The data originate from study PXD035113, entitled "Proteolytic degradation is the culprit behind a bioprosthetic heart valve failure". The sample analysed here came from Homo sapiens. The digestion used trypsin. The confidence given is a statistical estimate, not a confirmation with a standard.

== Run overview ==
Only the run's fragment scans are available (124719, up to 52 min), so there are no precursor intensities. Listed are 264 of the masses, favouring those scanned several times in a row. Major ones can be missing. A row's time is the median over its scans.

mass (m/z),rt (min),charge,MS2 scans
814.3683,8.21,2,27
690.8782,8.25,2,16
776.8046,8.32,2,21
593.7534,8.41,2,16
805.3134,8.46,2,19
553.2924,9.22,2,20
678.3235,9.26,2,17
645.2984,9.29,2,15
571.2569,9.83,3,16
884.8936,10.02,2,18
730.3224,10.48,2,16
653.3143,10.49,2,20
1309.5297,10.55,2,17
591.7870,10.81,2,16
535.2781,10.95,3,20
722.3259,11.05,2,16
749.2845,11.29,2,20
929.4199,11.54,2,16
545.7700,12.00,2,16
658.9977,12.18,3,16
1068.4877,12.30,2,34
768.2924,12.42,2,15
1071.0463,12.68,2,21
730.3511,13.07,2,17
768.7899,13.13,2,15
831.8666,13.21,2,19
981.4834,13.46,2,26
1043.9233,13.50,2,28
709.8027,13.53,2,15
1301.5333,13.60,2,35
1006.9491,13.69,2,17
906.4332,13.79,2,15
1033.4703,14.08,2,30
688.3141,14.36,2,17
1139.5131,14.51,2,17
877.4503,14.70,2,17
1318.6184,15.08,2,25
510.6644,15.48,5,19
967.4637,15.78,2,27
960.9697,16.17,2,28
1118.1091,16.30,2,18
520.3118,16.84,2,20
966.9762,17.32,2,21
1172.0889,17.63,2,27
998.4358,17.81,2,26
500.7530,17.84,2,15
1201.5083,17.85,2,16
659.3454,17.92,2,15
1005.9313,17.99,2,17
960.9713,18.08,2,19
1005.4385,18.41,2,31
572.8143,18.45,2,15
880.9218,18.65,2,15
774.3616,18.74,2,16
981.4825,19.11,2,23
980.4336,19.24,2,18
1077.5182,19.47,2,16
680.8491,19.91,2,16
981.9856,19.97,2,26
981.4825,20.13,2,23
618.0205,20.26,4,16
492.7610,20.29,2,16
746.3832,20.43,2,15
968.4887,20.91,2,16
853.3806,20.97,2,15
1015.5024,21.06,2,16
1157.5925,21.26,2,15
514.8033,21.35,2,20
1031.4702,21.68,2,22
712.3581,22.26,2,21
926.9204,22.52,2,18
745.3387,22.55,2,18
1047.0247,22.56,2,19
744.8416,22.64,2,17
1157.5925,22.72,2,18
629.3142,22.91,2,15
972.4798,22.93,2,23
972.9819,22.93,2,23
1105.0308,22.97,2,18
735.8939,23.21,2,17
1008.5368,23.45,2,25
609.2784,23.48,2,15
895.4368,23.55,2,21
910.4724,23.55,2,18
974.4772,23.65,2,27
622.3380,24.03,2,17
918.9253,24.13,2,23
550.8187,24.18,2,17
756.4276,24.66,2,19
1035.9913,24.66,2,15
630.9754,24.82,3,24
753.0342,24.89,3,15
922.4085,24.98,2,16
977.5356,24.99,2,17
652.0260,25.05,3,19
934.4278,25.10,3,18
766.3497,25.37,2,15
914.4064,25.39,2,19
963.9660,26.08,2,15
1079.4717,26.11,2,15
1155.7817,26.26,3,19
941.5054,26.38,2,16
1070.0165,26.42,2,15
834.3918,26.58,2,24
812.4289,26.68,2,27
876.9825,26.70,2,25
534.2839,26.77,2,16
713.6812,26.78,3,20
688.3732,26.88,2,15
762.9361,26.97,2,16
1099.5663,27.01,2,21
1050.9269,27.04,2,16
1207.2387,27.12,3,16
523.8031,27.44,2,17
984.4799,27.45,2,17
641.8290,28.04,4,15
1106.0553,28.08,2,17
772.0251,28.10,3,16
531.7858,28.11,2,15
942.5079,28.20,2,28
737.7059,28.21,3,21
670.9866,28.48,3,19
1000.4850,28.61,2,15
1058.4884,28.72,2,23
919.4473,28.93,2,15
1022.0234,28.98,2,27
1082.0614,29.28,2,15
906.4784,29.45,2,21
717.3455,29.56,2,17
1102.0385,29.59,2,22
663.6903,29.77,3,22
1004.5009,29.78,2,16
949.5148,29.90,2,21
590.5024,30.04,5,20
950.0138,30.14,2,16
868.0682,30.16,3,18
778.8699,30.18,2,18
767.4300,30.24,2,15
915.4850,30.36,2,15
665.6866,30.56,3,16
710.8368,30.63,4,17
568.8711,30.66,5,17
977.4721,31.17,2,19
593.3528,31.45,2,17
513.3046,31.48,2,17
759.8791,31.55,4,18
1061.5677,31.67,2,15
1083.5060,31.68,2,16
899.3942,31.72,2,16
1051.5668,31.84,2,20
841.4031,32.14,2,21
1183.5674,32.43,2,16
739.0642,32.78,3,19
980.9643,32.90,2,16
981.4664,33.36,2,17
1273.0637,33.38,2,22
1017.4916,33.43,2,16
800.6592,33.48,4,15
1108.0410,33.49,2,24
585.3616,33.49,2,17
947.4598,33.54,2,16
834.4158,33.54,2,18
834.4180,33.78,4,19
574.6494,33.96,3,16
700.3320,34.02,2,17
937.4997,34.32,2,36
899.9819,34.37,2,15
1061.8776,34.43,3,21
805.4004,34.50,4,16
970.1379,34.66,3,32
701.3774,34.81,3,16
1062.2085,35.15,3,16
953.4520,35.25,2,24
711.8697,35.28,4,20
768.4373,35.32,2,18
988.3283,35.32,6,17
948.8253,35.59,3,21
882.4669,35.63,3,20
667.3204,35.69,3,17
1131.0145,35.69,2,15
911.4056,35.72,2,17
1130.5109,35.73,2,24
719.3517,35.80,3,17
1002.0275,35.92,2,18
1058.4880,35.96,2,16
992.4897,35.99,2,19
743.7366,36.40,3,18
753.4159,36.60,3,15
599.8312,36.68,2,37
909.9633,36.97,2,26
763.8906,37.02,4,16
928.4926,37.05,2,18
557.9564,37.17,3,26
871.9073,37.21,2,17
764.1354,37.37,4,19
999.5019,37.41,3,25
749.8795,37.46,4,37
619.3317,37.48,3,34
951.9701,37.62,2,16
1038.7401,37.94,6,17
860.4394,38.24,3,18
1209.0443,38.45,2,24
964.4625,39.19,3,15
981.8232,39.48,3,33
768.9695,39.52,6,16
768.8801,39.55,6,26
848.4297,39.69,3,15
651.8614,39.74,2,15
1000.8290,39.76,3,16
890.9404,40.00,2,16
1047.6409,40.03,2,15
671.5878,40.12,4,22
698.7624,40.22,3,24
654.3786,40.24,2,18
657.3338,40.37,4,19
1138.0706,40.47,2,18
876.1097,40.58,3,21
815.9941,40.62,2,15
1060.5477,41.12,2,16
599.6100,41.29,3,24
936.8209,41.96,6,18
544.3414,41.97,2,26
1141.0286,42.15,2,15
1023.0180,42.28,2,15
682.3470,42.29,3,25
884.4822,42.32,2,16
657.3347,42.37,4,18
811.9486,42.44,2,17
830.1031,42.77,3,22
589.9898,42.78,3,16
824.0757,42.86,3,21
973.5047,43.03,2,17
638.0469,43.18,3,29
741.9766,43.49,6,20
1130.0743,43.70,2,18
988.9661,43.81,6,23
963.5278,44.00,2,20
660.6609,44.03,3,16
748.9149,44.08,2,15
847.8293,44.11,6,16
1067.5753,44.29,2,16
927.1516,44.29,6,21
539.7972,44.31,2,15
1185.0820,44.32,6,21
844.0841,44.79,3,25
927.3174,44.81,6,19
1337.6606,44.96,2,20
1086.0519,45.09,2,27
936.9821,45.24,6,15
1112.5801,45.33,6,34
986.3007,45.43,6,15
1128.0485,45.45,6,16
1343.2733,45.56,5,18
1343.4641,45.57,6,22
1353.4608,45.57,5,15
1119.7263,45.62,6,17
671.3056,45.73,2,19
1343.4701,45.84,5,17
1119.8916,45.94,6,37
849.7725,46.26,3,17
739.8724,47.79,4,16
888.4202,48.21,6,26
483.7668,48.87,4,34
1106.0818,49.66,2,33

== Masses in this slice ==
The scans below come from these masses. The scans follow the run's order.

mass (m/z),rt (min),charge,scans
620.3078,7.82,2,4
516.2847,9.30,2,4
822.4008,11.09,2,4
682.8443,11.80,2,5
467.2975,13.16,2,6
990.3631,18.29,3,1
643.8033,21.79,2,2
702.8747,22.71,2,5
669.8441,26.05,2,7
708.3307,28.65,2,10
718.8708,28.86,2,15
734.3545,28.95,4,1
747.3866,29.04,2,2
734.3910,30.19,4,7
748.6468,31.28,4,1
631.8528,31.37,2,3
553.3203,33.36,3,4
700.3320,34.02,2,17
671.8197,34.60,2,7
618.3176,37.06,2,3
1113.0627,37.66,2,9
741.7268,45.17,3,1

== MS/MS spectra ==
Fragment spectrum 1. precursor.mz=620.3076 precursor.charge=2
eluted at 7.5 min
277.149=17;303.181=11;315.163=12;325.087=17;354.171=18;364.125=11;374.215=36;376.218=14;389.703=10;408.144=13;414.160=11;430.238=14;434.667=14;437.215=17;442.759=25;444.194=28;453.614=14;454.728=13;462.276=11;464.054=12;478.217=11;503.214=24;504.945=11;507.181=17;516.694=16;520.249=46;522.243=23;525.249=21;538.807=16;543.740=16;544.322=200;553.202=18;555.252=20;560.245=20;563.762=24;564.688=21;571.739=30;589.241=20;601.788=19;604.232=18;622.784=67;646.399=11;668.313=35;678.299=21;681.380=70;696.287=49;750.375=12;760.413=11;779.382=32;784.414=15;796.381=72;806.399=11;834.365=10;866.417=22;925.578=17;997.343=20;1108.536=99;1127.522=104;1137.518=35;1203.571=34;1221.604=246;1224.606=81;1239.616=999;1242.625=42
Match: LSNEN(+0.98)HGIAQR (very likely, 95%)
Identified fragments:
mz,ion
1239.62,precursor
544.32,y5
681.38,y6
696.29,b6
520.25,y9^2
374.22,y3
779.38,y7-NH3
563.76,y10^2
866.42,b8
555.25,y10-NH3^2
315.16,b3
303.18,y2

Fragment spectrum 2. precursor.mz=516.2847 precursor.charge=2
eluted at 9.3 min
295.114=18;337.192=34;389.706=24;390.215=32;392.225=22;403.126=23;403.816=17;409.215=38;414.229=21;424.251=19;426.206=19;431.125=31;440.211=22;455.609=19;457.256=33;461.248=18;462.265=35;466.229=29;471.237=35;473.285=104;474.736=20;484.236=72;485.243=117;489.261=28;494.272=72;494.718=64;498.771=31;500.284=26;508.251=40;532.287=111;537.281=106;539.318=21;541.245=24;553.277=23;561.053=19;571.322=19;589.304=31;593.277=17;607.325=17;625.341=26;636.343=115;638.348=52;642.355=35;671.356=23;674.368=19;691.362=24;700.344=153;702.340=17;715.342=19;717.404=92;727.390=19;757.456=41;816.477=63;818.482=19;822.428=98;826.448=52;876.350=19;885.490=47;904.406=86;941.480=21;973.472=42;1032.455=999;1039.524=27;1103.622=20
Match: TNVK(+57.02)AAWGK (toss-up, 40%); something else (toss-up, 60%)
Identified fragments:
mz,ion
532.29,y5
717.40,y6
816.48,y7
642.36,b6
457.26,y8-NH3^2
390.22,y3
625.34,b6-NH3
500.28,b4
571.32,b5
461.25,y4

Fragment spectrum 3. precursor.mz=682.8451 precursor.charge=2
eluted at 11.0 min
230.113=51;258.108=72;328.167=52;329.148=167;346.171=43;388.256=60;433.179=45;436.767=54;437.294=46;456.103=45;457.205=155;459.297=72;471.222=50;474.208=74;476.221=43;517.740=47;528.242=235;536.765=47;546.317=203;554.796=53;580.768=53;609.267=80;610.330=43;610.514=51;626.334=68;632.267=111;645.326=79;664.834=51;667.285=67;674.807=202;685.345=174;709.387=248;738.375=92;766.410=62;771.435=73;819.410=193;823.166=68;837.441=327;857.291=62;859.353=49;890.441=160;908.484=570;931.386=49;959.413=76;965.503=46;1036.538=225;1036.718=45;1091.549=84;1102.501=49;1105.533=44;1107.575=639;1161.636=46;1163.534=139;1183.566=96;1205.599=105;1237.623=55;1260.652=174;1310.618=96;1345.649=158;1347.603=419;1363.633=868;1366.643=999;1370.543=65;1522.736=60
Match: (+57.02)-AEAQAQYSAAVAK (likely, 65%); AE(+57.02)AQAQYSAAVAK (long shot, 10%); something else (long shot, 25%)
Same sequence; the site is what is uncertain.
Identified fragments (best match):
mz,ion
1107.58,y11
908.48,y9
837.44,y8
709.39,y7
528.24,b5
1036.54,y10
546.32,y6
329.15,b3
457.21,b4
959.41,b9-H2O
258.11,b2
459.30,y5
388.26,y4
230.11,a2

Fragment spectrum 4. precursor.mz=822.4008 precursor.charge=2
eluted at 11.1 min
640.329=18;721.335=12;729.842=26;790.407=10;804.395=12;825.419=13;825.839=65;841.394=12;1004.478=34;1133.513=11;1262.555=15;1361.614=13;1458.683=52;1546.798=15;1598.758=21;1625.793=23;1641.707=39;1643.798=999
Match: (+57.02)-KPVEEYANC(+57.02)HLAR (long shot, 20%); K(+57.02)PVEEYANC(+57.02)HLAR (long shot, 20%); something else (toss-up, 60%)
Same sequence; the site is what is uncertain.
Identified fragments (best match):
mz,ion
1643.80,precursor
1458.68,y12
1004.48,y8
729.84,y12^2
640.33,b5
1262.56,y10
1361.61,y11
721.34,y12-NH3^2
841.39,y7
1133.51,y9

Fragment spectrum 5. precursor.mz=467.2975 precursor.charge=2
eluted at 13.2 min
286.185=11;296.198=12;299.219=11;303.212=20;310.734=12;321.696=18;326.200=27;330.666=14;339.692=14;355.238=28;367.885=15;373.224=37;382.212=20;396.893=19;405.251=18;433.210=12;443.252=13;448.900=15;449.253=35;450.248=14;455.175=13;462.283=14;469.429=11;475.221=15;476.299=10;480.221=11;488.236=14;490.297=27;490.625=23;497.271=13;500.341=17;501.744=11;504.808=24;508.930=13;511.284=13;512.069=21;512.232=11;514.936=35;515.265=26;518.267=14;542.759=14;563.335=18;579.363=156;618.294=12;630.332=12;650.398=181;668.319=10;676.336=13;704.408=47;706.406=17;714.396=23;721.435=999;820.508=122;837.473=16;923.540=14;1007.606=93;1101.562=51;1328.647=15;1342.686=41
Match: LVAALYKR (near certain, 99%)
Identified fragments:
mz,ion
721.44,y6
650.40,y5
579.36,y4
820.51,y7
704.41,y6-NH3
449.25,y3-NH3
355.24,b4
303.21,y2
405.25,internal-LYK
286.19,y2-NH3

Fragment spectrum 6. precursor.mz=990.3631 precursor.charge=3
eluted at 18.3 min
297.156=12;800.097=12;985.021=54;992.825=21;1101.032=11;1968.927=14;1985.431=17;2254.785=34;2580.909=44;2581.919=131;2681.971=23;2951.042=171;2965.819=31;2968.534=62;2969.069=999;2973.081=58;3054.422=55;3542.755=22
Match: QC(+57.02)VPTEPC(+57.02)EDAEDDC(+57.02)GNDFQC(+57.02)STGR with a sodium ion in place of a proton (+21.982 Da) (unlocalised) (toss-up, 40%); something else (toss-up, 60%)
Identified fragments:
mz,ion
2969.07,precursor
2581.92,y22
2254.79,y19

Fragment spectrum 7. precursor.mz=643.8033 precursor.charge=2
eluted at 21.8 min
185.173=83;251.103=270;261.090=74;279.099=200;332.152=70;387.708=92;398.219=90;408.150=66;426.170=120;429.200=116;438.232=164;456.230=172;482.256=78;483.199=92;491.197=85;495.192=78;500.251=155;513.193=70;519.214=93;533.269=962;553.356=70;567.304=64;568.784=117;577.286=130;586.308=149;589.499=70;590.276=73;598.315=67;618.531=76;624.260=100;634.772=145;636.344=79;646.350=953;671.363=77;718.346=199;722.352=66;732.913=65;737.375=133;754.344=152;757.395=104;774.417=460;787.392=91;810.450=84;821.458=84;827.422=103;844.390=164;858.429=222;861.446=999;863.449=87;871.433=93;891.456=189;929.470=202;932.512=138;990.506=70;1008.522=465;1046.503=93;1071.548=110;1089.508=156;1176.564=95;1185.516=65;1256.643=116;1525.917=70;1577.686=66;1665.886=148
Match: DYFSQLSNNAK (near certain, 99%)
Identified fragments:
mz,ion
861.45,y8
533.27,y5
646.35,y6
1008.52,y9
774.42,y7
251.10,a2
279.10,b2
754.34,b6
577.29,y10-H2O^2
426.17,b3
757.40,y7-NH3
387.71,y7^2
495.19,b4-H2O
261.09,b2-H2O
990.51,y9-H2O
513.19,b4
408.15,b3-H2O

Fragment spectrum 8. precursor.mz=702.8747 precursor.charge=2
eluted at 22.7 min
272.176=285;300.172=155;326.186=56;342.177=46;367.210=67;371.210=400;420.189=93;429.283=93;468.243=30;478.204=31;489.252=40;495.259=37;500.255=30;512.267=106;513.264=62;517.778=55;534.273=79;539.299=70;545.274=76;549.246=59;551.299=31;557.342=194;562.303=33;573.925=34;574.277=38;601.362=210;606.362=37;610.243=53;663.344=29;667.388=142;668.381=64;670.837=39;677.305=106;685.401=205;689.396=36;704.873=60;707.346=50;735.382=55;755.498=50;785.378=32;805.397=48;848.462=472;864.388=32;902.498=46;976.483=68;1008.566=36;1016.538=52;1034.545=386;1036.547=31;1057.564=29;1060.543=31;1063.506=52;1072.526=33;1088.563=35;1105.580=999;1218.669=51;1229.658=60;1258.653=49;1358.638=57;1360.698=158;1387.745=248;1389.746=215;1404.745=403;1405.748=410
Match: WLAWYQQKPGK (near certain, 99%)
Identified fragments:
mz,ion
1105.58,y9
848.46,y7
1405.75,precursor M+1
1404.75,precursor
371.21,b3
1034.55,y8
272.18,a2
685.40,y6
557.34,y5
300.17,b2
429.28,y4
420.19,internal-YQQ
534.27,internal-LAWY
976.48,b7
668.38,y6-NH3
549.25,internal-AWYQ
517.78,y8^2
1218.67,y10
1258.65,b10
1088.56,y9-NH3

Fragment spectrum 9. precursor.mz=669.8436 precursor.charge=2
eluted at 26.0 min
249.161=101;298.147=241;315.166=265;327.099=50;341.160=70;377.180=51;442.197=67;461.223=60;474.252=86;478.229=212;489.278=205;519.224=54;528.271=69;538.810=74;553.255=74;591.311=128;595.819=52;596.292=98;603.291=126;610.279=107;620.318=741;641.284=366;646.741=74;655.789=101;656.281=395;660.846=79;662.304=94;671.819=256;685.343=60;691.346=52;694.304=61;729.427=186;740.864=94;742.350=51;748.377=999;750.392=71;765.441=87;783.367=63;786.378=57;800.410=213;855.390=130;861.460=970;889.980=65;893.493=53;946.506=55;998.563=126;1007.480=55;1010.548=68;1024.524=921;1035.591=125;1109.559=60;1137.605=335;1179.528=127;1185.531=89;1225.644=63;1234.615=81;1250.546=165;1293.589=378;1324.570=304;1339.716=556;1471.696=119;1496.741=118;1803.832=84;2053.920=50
Match: NSLYLQMNSLR (likely, 70%); NTVYLQMNSLR (long shot, 20%)
The fragments do not clearly separate these candidates.
Identified fragments (best match):
mz,ion
748.38,y6
861.46,y7
1024.52,y8
620.32,y5
1137.61,y9
315.17,b3
478.23,b4
489.28,y4
591.31,b5
603.29,y5-NH3
660.85,precursor-H2O^2

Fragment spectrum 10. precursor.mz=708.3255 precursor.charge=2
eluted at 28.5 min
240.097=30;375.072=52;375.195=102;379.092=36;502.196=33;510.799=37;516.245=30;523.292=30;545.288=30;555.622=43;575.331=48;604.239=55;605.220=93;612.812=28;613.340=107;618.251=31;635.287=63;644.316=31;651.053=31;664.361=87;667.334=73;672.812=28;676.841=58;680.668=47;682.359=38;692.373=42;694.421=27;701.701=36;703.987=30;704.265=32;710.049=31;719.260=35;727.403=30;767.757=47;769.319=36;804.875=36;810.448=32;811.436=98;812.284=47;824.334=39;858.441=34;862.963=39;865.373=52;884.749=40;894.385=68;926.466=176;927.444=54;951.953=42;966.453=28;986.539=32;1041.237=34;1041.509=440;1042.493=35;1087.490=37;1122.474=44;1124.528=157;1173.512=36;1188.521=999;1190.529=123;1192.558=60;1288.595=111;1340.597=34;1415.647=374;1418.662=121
Match: no reliable match

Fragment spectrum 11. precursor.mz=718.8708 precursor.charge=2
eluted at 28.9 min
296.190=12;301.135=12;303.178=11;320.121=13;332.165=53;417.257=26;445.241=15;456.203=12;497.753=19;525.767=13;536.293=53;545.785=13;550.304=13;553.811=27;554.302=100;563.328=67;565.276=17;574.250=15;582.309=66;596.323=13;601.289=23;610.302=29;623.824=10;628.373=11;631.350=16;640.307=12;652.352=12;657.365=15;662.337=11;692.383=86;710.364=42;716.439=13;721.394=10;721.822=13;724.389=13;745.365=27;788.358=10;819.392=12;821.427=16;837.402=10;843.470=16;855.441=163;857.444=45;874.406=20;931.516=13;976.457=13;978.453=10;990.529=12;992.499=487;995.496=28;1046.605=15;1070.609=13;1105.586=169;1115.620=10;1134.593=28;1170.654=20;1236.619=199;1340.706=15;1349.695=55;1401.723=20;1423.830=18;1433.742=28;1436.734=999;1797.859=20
Match: SLMLHYEFLQR (near certain, 99%)
Identified fragments:
mz,ion
1436.73,precursor
992.50,y7
1236.62,y9
1105.59,y8
855.44,y6
692.38,y5
563.33,y4
582.31,b5
1349.70,y10
332.17,b3
710.36,precursor-NH3^2
610.30,y9-NH3^2
745.37,b6
417.26,a4
874.41,b7
445.24,b4
303.18,y2

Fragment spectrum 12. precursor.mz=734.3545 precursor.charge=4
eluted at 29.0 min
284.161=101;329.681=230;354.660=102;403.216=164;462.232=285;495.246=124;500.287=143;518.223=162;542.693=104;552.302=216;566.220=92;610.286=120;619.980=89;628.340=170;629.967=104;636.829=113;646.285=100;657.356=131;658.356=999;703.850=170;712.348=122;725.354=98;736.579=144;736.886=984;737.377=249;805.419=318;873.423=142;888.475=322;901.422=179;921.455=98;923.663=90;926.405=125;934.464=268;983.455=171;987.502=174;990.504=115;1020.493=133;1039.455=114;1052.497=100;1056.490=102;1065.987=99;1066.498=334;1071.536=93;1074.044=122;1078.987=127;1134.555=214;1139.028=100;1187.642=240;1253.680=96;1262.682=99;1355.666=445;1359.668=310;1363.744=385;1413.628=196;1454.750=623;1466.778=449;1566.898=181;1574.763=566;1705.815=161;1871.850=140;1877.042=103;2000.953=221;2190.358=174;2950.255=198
Match: C(+57.02)DLKENLLKDNC(+57.02)APESIEFPVSEAR (very likely, 90%)
Identified fragments:
mz,ion
658.36,y6
805.42,y7
462.23,y4
934.46,y8
329.68,y6^2
2000.95,b17
403.22,y7^2
1705.82,y15
873.42,b7
629.97,b16^3
1056.49,b18-H2O^2
284.16,internal-PVS
646.29,b5
1139.03,b19^2

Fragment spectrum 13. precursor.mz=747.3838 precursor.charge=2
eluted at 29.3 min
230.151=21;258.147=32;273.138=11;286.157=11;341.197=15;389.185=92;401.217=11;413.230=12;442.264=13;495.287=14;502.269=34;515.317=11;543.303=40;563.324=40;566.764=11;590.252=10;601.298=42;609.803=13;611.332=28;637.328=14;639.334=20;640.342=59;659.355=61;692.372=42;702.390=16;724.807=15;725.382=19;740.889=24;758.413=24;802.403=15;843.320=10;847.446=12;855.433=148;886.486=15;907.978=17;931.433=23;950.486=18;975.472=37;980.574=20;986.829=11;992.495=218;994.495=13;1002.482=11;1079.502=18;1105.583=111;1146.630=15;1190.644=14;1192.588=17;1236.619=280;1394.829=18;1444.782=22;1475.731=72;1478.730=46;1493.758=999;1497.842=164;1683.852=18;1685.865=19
Relative to scan 11, the neutral mass is about 57.03 Da heavier. Shared peaks include scan 11's y4, y5, y6, y7, y8 and y9. Moved by the same mass: that scan's b3 to 389.19, b4 to 502.27, b5 to 639.33, b7 to 931.43.
Match: (+57.02)-SLMLHYEFLQR (likely, 65%); something else (long shot, 35%)
Identified fragments:
mz,ion
1493.76,precursor
1236.62,y9
992.50,y7
855.43,y6
1105.58,y8
389.19,b3
692.37,y5
563.32,y4
975.47,y7-NH3
502.27,b4
258.15,b2
611.33,a5
931.43,b7
230.15,a2
639.33,b5
609.80,y9-H2O^2

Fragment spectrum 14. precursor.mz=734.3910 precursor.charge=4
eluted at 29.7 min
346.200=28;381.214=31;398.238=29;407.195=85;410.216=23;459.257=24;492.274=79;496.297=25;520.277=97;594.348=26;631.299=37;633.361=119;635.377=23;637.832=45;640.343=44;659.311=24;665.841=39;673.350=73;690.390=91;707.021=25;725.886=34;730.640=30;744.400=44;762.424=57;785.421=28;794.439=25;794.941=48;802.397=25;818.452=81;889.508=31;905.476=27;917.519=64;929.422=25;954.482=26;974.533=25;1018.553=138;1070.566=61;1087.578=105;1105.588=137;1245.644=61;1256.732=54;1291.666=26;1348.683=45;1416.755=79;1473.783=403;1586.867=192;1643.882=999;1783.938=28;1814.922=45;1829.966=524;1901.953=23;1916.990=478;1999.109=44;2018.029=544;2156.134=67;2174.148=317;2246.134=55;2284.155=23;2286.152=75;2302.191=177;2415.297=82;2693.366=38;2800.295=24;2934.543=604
Match: DKYILQGVTSWGLGC(+57.02)ARPNKPGVYVR (near certain, 99%)
Identified fragments:
mz,ion
1643.88,y15
2934.54,precursor
2018.03,y18
1829.97,y16
1916.99,y17
1473.78,y13
2174.15,y20
1586.87,y14
2302.19,y21
1018.55,b9
1105.59,b10
633.36,b5
1087.58,y20^2
520.28,b4
690.39,y6
407.20,b3
2415.30,y22
818.45,b7
1416.76,y12
673.35,y18^3
2156.13,y20-H2O
917.52,b8
1256.73,y11
637.83,b11-NH3^2
1348.68,b12
744.40,b6-NH3
665.84,b12-H2O^2
381.21,b6^2
398.24,internal-LQGV
785.42,y14-NH3^2
1291.67,b11
496.30,internal-RPNK
459.26,b8^2
2284.16,y21-H2O

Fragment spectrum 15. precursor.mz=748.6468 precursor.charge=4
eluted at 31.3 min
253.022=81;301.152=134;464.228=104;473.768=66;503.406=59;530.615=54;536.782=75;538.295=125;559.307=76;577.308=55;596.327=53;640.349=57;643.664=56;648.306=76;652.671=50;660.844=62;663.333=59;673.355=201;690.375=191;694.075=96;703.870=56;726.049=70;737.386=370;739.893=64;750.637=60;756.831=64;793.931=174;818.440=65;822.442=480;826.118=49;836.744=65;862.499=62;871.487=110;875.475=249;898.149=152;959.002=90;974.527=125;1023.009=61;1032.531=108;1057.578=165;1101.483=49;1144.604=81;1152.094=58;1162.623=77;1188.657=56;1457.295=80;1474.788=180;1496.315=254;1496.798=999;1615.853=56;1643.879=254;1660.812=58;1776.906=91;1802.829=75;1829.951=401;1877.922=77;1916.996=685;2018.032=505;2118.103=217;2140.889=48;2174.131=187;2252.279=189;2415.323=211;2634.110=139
Match: (+57.02)-DKYILQGVTSWGLGC(+57.02)ARPNKPGVYVR (long shot, 20%); DK(+57.02)YILQGVTSWGLGC(+57.02)ARPNKPGVYVR (long shot, 15%); D(+57.02)KYILQGVTSWGLGC(+57.02)ARPNKPGVYVR (long shot, 5%); something else (toss-up, 60%)
Same sequence; the site is what is uncertain.
Identified fragments (best match):
mz,ion
1917.00,y17
2018.03,y18
822.44,y15^2
1829.95,y16
737.39,y13^2
1643.88,y15
875.48,b7
673.36,y18^3
690.38,b5
2174.13,y20
793.93,y14^2
1057.58,b9-H2O
301.15,b2
538.30,b9^2
974.53,b8
959.00,y17^2
1144.60,b10-H2O
1162.62,b10
818.44,b6
577.31,b4

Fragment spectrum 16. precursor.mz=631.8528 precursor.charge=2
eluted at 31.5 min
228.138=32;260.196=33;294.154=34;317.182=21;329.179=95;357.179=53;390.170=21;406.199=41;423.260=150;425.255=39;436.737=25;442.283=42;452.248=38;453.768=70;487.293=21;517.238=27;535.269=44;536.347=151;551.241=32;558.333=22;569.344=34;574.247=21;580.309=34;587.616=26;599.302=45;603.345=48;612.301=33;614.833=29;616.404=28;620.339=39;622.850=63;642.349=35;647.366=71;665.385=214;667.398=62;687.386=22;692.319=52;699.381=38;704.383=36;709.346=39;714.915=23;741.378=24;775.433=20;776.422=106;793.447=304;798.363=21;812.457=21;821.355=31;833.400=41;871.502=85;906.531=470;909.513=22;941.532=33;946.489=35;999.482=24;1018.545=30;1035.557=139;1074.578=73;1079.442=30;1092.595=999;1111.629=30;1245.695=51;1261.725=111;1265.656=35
Match: GLGELQELYLK (near certain, 99%)
Identified fragments:
mz,ion
1092.60,y9
906.53,y7
793.45,y6
665.39,y5
536.35,y4
423.26,y3
1035.56,y8
776.42,y6-NH3
1074.58,y9-H2O
647.37,y5-H2O
453.77,y7^2
622.85,precursor-H2O^2
357.18,b4
603.35,y10^2
406.20,internal-ELY
709.35,b7-H2O
452.25,b5-H2O
580.31,b6-H2O
260.20,y2
228.14,b3
1018.55,y8-NH3
775.43,y6-H2O

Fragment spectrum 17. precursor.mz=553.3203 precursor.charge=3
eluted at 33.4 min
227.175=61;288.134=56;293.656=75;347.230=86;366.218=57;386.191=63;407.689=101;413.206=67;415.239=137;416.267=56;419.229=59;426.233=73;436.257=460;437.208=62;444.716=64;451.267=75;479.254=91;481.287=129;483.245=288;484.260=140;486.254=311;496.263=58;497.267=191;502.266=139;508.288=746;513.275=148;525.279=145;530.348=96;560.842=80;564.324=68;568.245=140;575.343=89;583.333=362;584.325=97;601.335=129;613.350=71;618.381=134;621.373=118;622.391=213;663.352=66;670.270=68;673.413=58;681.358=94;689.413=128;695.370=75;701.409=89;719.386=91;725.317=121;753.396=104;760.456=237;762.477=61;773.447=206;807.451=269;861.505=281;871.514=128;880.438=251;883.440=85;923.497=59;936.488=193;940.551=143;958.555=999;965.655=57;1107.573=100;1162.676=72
Match: PVAFSVVPTAATAVSLK (very likely, 90%)
Identified fragments:
mz,ion
958.56,y10
861.51,y9
760.46,y8
940.55,y10-H2O
484.26,b5-H2O
502.27,b5
415.24,b4
618.38,y6
601.34,b6
689.41,y7
347.23,y3

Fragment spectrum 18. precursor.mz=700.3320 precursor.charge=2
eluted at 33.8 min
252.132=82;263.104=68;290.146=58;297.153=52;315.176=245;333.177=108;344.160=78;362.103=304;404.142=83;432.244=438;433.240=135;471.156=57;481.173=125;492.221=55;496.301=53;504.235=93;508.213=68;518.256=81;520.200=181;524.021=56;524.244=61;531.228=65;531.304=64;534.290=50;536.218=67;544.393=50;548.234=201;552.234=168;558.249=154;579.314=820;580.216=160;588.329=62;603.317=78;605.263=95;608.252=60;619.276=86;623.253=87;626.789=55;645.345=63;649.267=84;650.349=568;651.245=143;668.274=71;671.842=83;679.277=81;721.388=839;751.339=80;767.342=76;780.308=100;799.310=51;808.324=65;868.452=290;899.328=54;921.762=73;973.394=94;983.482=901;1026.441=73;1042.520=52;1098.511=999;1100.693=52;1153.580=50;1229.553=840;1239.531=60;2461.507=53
Match: AVMDDFAAFVE(+57.02)K (likely, 65%); AVMDDFAAFVEK(+57.02) (long shot, 10%); something else (long shot, 25%)
Same sequence; the site is what is uncertain.
Identified fragments (best match):
mz,ion
1098.51,y9
983.48,y8
1229.55,y10
721.39,y6
579.31,y4
650.35,y5
432.24,y3
362.10,internal-MDD
868.45,y7
333.18,y2
679.28,b6
263.10,internal-DF

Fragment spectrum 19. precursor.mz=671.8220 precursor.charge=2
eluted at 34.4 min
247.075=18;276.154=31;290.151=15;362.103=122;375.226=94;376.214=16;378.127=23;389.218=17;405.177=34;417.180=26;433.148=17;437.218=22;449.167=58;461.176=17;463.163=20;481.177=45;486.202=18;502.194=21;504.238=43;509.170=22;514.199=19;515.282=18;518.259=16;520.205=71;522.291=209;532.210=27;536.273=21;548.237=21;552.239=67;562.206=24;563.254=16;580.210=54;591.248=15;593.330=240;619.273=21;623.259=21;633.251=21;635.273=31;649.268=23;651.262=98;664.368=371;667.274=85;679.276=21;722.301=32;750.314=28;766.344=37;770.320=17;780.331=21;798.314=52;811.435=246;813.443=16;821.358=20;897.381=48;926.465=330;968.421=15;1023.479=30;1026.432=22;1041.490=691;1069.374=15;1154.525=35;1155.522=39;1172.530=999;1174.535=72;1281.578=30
Match: AVMDDFAAFVEK (near certain, 99%)
Identified fragments:
mz,ion
1172.53,y10
1041.49,y9
664.37,y6
926.47,y8
811.44,y7
593.33,y5
522.29,y4
362.10,internal-MDD
375.23,y3
449.17,internal-DDFA
1155.52,y10-H2O M+1
1154.53,y10-H2O
405.18,internal-DFAA
276.15,y2
1023.48,y9-H2O
750.31,b7
532.21,b5
417.18,b4
378.13,internal-DDF
437.22,internal-FAAF
509.17,internal-MDDF
679.28,b6
821.36,b8
514.20,b5-H2O
247.08,internal-MD
389.22,internal-AAFV
968.42,b9
290.15,internal-FAA

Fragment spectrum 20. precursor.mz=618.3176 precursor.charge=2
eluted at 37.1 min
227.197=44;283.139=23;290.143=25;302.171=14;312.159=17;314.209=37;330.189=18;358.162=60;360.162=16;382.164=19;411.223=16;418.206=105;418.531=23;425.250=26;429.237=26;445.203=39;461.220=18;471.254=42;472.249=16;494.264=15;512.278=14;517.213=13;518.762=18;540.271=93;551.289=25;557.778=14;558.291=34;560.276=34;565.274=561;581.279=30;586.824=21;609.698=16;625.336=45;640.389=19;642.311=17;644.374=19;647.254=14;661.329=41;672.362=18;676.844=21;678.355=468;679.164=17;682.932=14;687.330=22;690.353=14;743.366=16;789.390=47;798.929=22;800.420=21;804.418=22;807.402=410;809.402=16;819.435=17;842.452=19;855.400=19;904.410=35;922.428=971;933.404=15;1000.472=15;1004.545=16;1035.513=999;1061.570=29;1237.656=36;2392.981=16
Match: SIIDELFQDR (near certain, 99%)
Identified fragments:
mz,ion
1035.51,y8
922.43,y7
565.27,y4
678.36,y5
807.40,y6
418.21,y3
540.27,b5-H2O
358.16,internal-IDE
789.39,y6-H2O
661.33,y5-NH3
314.21,b3
904.41,y7-H2O
429.24,b4
290.14,y2
800.42,b7-H2O
411.22,b4-H2O

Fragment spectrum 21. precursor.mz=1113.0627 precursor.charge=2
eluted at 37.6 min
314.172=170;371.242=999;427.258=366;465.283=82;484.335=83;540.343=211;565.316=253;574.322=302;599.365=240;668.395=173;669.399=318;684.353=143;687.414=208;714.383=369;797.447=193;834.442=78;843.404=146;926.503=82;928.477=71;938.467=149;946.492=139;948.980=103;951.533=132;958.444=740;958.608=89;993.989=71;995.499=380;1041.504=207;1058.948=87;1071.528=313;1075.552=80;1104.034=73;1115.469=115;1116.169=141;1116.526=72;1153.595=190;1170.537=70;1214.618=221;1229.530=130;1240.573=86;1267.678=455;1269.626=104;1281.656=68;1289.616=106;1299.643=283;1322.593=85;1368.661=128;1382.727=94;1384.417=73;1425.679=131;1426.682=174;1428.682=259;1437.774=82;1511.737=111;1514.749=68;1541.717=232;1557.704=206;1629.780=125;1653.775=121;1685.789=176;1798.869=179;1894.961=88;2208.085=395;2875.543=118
Match: ALEILQEEDLIDEDDIPVR (near certain, 99%)
Identified fragments:
mz,ion
371.24,y3
958.44,y8
1267.68,b11
714.38,y6
427.26,b4
1071.53,y9
1299.64,y11
1428.68,y12
540.34,b5
1041.50,b9
1557.70,y13
797.45,b7
1798.87,y15
1685.79,y14
668.40,b6
314.17,b3
843.40,y7
1511.74,b13
1382.73,b12
1894.96,y16-NH3
1281.66,y11-H2O

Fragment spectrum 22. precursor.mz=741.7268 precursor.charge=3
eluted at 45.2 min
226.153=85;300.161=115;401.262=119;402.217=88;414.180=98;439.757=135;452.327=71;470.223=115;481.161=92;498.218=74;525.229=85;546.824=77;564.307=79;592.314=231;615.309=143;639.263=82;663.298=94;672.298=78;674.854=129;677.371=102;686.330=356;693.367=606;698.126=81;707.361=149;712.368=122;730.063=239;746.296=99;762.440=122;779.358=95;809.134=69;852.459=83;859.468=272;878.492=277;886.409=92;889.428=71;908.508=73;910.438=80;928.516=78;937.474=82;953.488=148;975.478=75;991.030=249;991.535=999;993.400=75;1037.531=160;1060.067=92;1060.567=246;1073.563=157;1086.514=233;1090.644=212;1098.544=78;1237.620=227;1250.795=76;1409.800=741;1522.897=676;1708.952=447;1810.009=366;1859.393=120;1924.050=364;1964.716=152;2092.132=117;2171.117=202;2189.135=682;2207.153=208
Match: NQGNTWLTAFVLK(+57.02)TFAQAR (very likely, 90%)
Identified fragments:
mz,ion
1409.80,y12
1522.90,y13
693.37,y6
1708.95,y14
1810.01,y15
1924.05,y16
878.49,y7
991.03,y17^2
592.31,y5
1090.64,y9
2092.13,y18-NH3
414.18,b4

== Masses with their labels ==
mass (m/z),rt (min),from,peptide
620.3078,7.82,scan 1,LSNEN(+0.98)HGIAQR
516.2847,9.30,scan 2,TNVK(+57.02)AAWGK (only a guess)
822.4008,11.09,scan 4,(+57.02)-KPVEEYANC(+57.02)HLAR (only a guess)
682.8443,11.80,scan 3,(+57.02)-AEAQAQYSAAVAK (uncertain)
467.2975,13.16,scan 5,LVAALYKR
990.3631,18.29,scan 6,QC(+57.02)VPTEPC(+57.02)EDAEDDC(+57.02)GNDFQC(+57.02)STGR + a sodium ion in place of a proton (+21.982 Da) (site open) (only a guess)
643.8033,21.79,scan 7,DYFSQLSNNAK
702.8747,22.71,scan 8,WLAWYQQKPGK
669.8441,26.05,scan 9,NSLYLQMNSLR (uncertain)
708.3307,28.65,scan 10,not assigned
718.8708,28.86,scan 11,SLMLHYEFLQR
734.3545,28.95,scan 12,C(+57.02)DLKENLLKDNC(+57.02)APESIEFPVSEAR
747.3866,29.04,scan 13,(+57.02)-SLMLHYEFLQR (uncertain)
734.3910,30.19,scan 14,DKYILQGVTSWGLGC(+57.02)ARPNKPGVYVR
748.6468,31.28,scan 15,(+57.02)-DKYILQGVTSWGLGC(+57.02)ARPNKPGVYVR (only a guess)
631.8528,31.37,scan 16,GLGELQELYLK
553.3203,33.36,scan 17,PVAFSVVPTAATAVSLK
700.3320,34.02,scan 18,AVMDDFAAFVE(+57.02)K (uncertain)
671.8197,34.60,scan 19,AVMDDFAAFVEK
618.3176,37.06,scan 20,SIIDELFQDR
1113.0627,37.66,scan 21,ALEILQEEDLIDEDDIPVR
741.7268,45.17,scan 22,NQGNTWLTAFVLK(+57.02)TFAQAR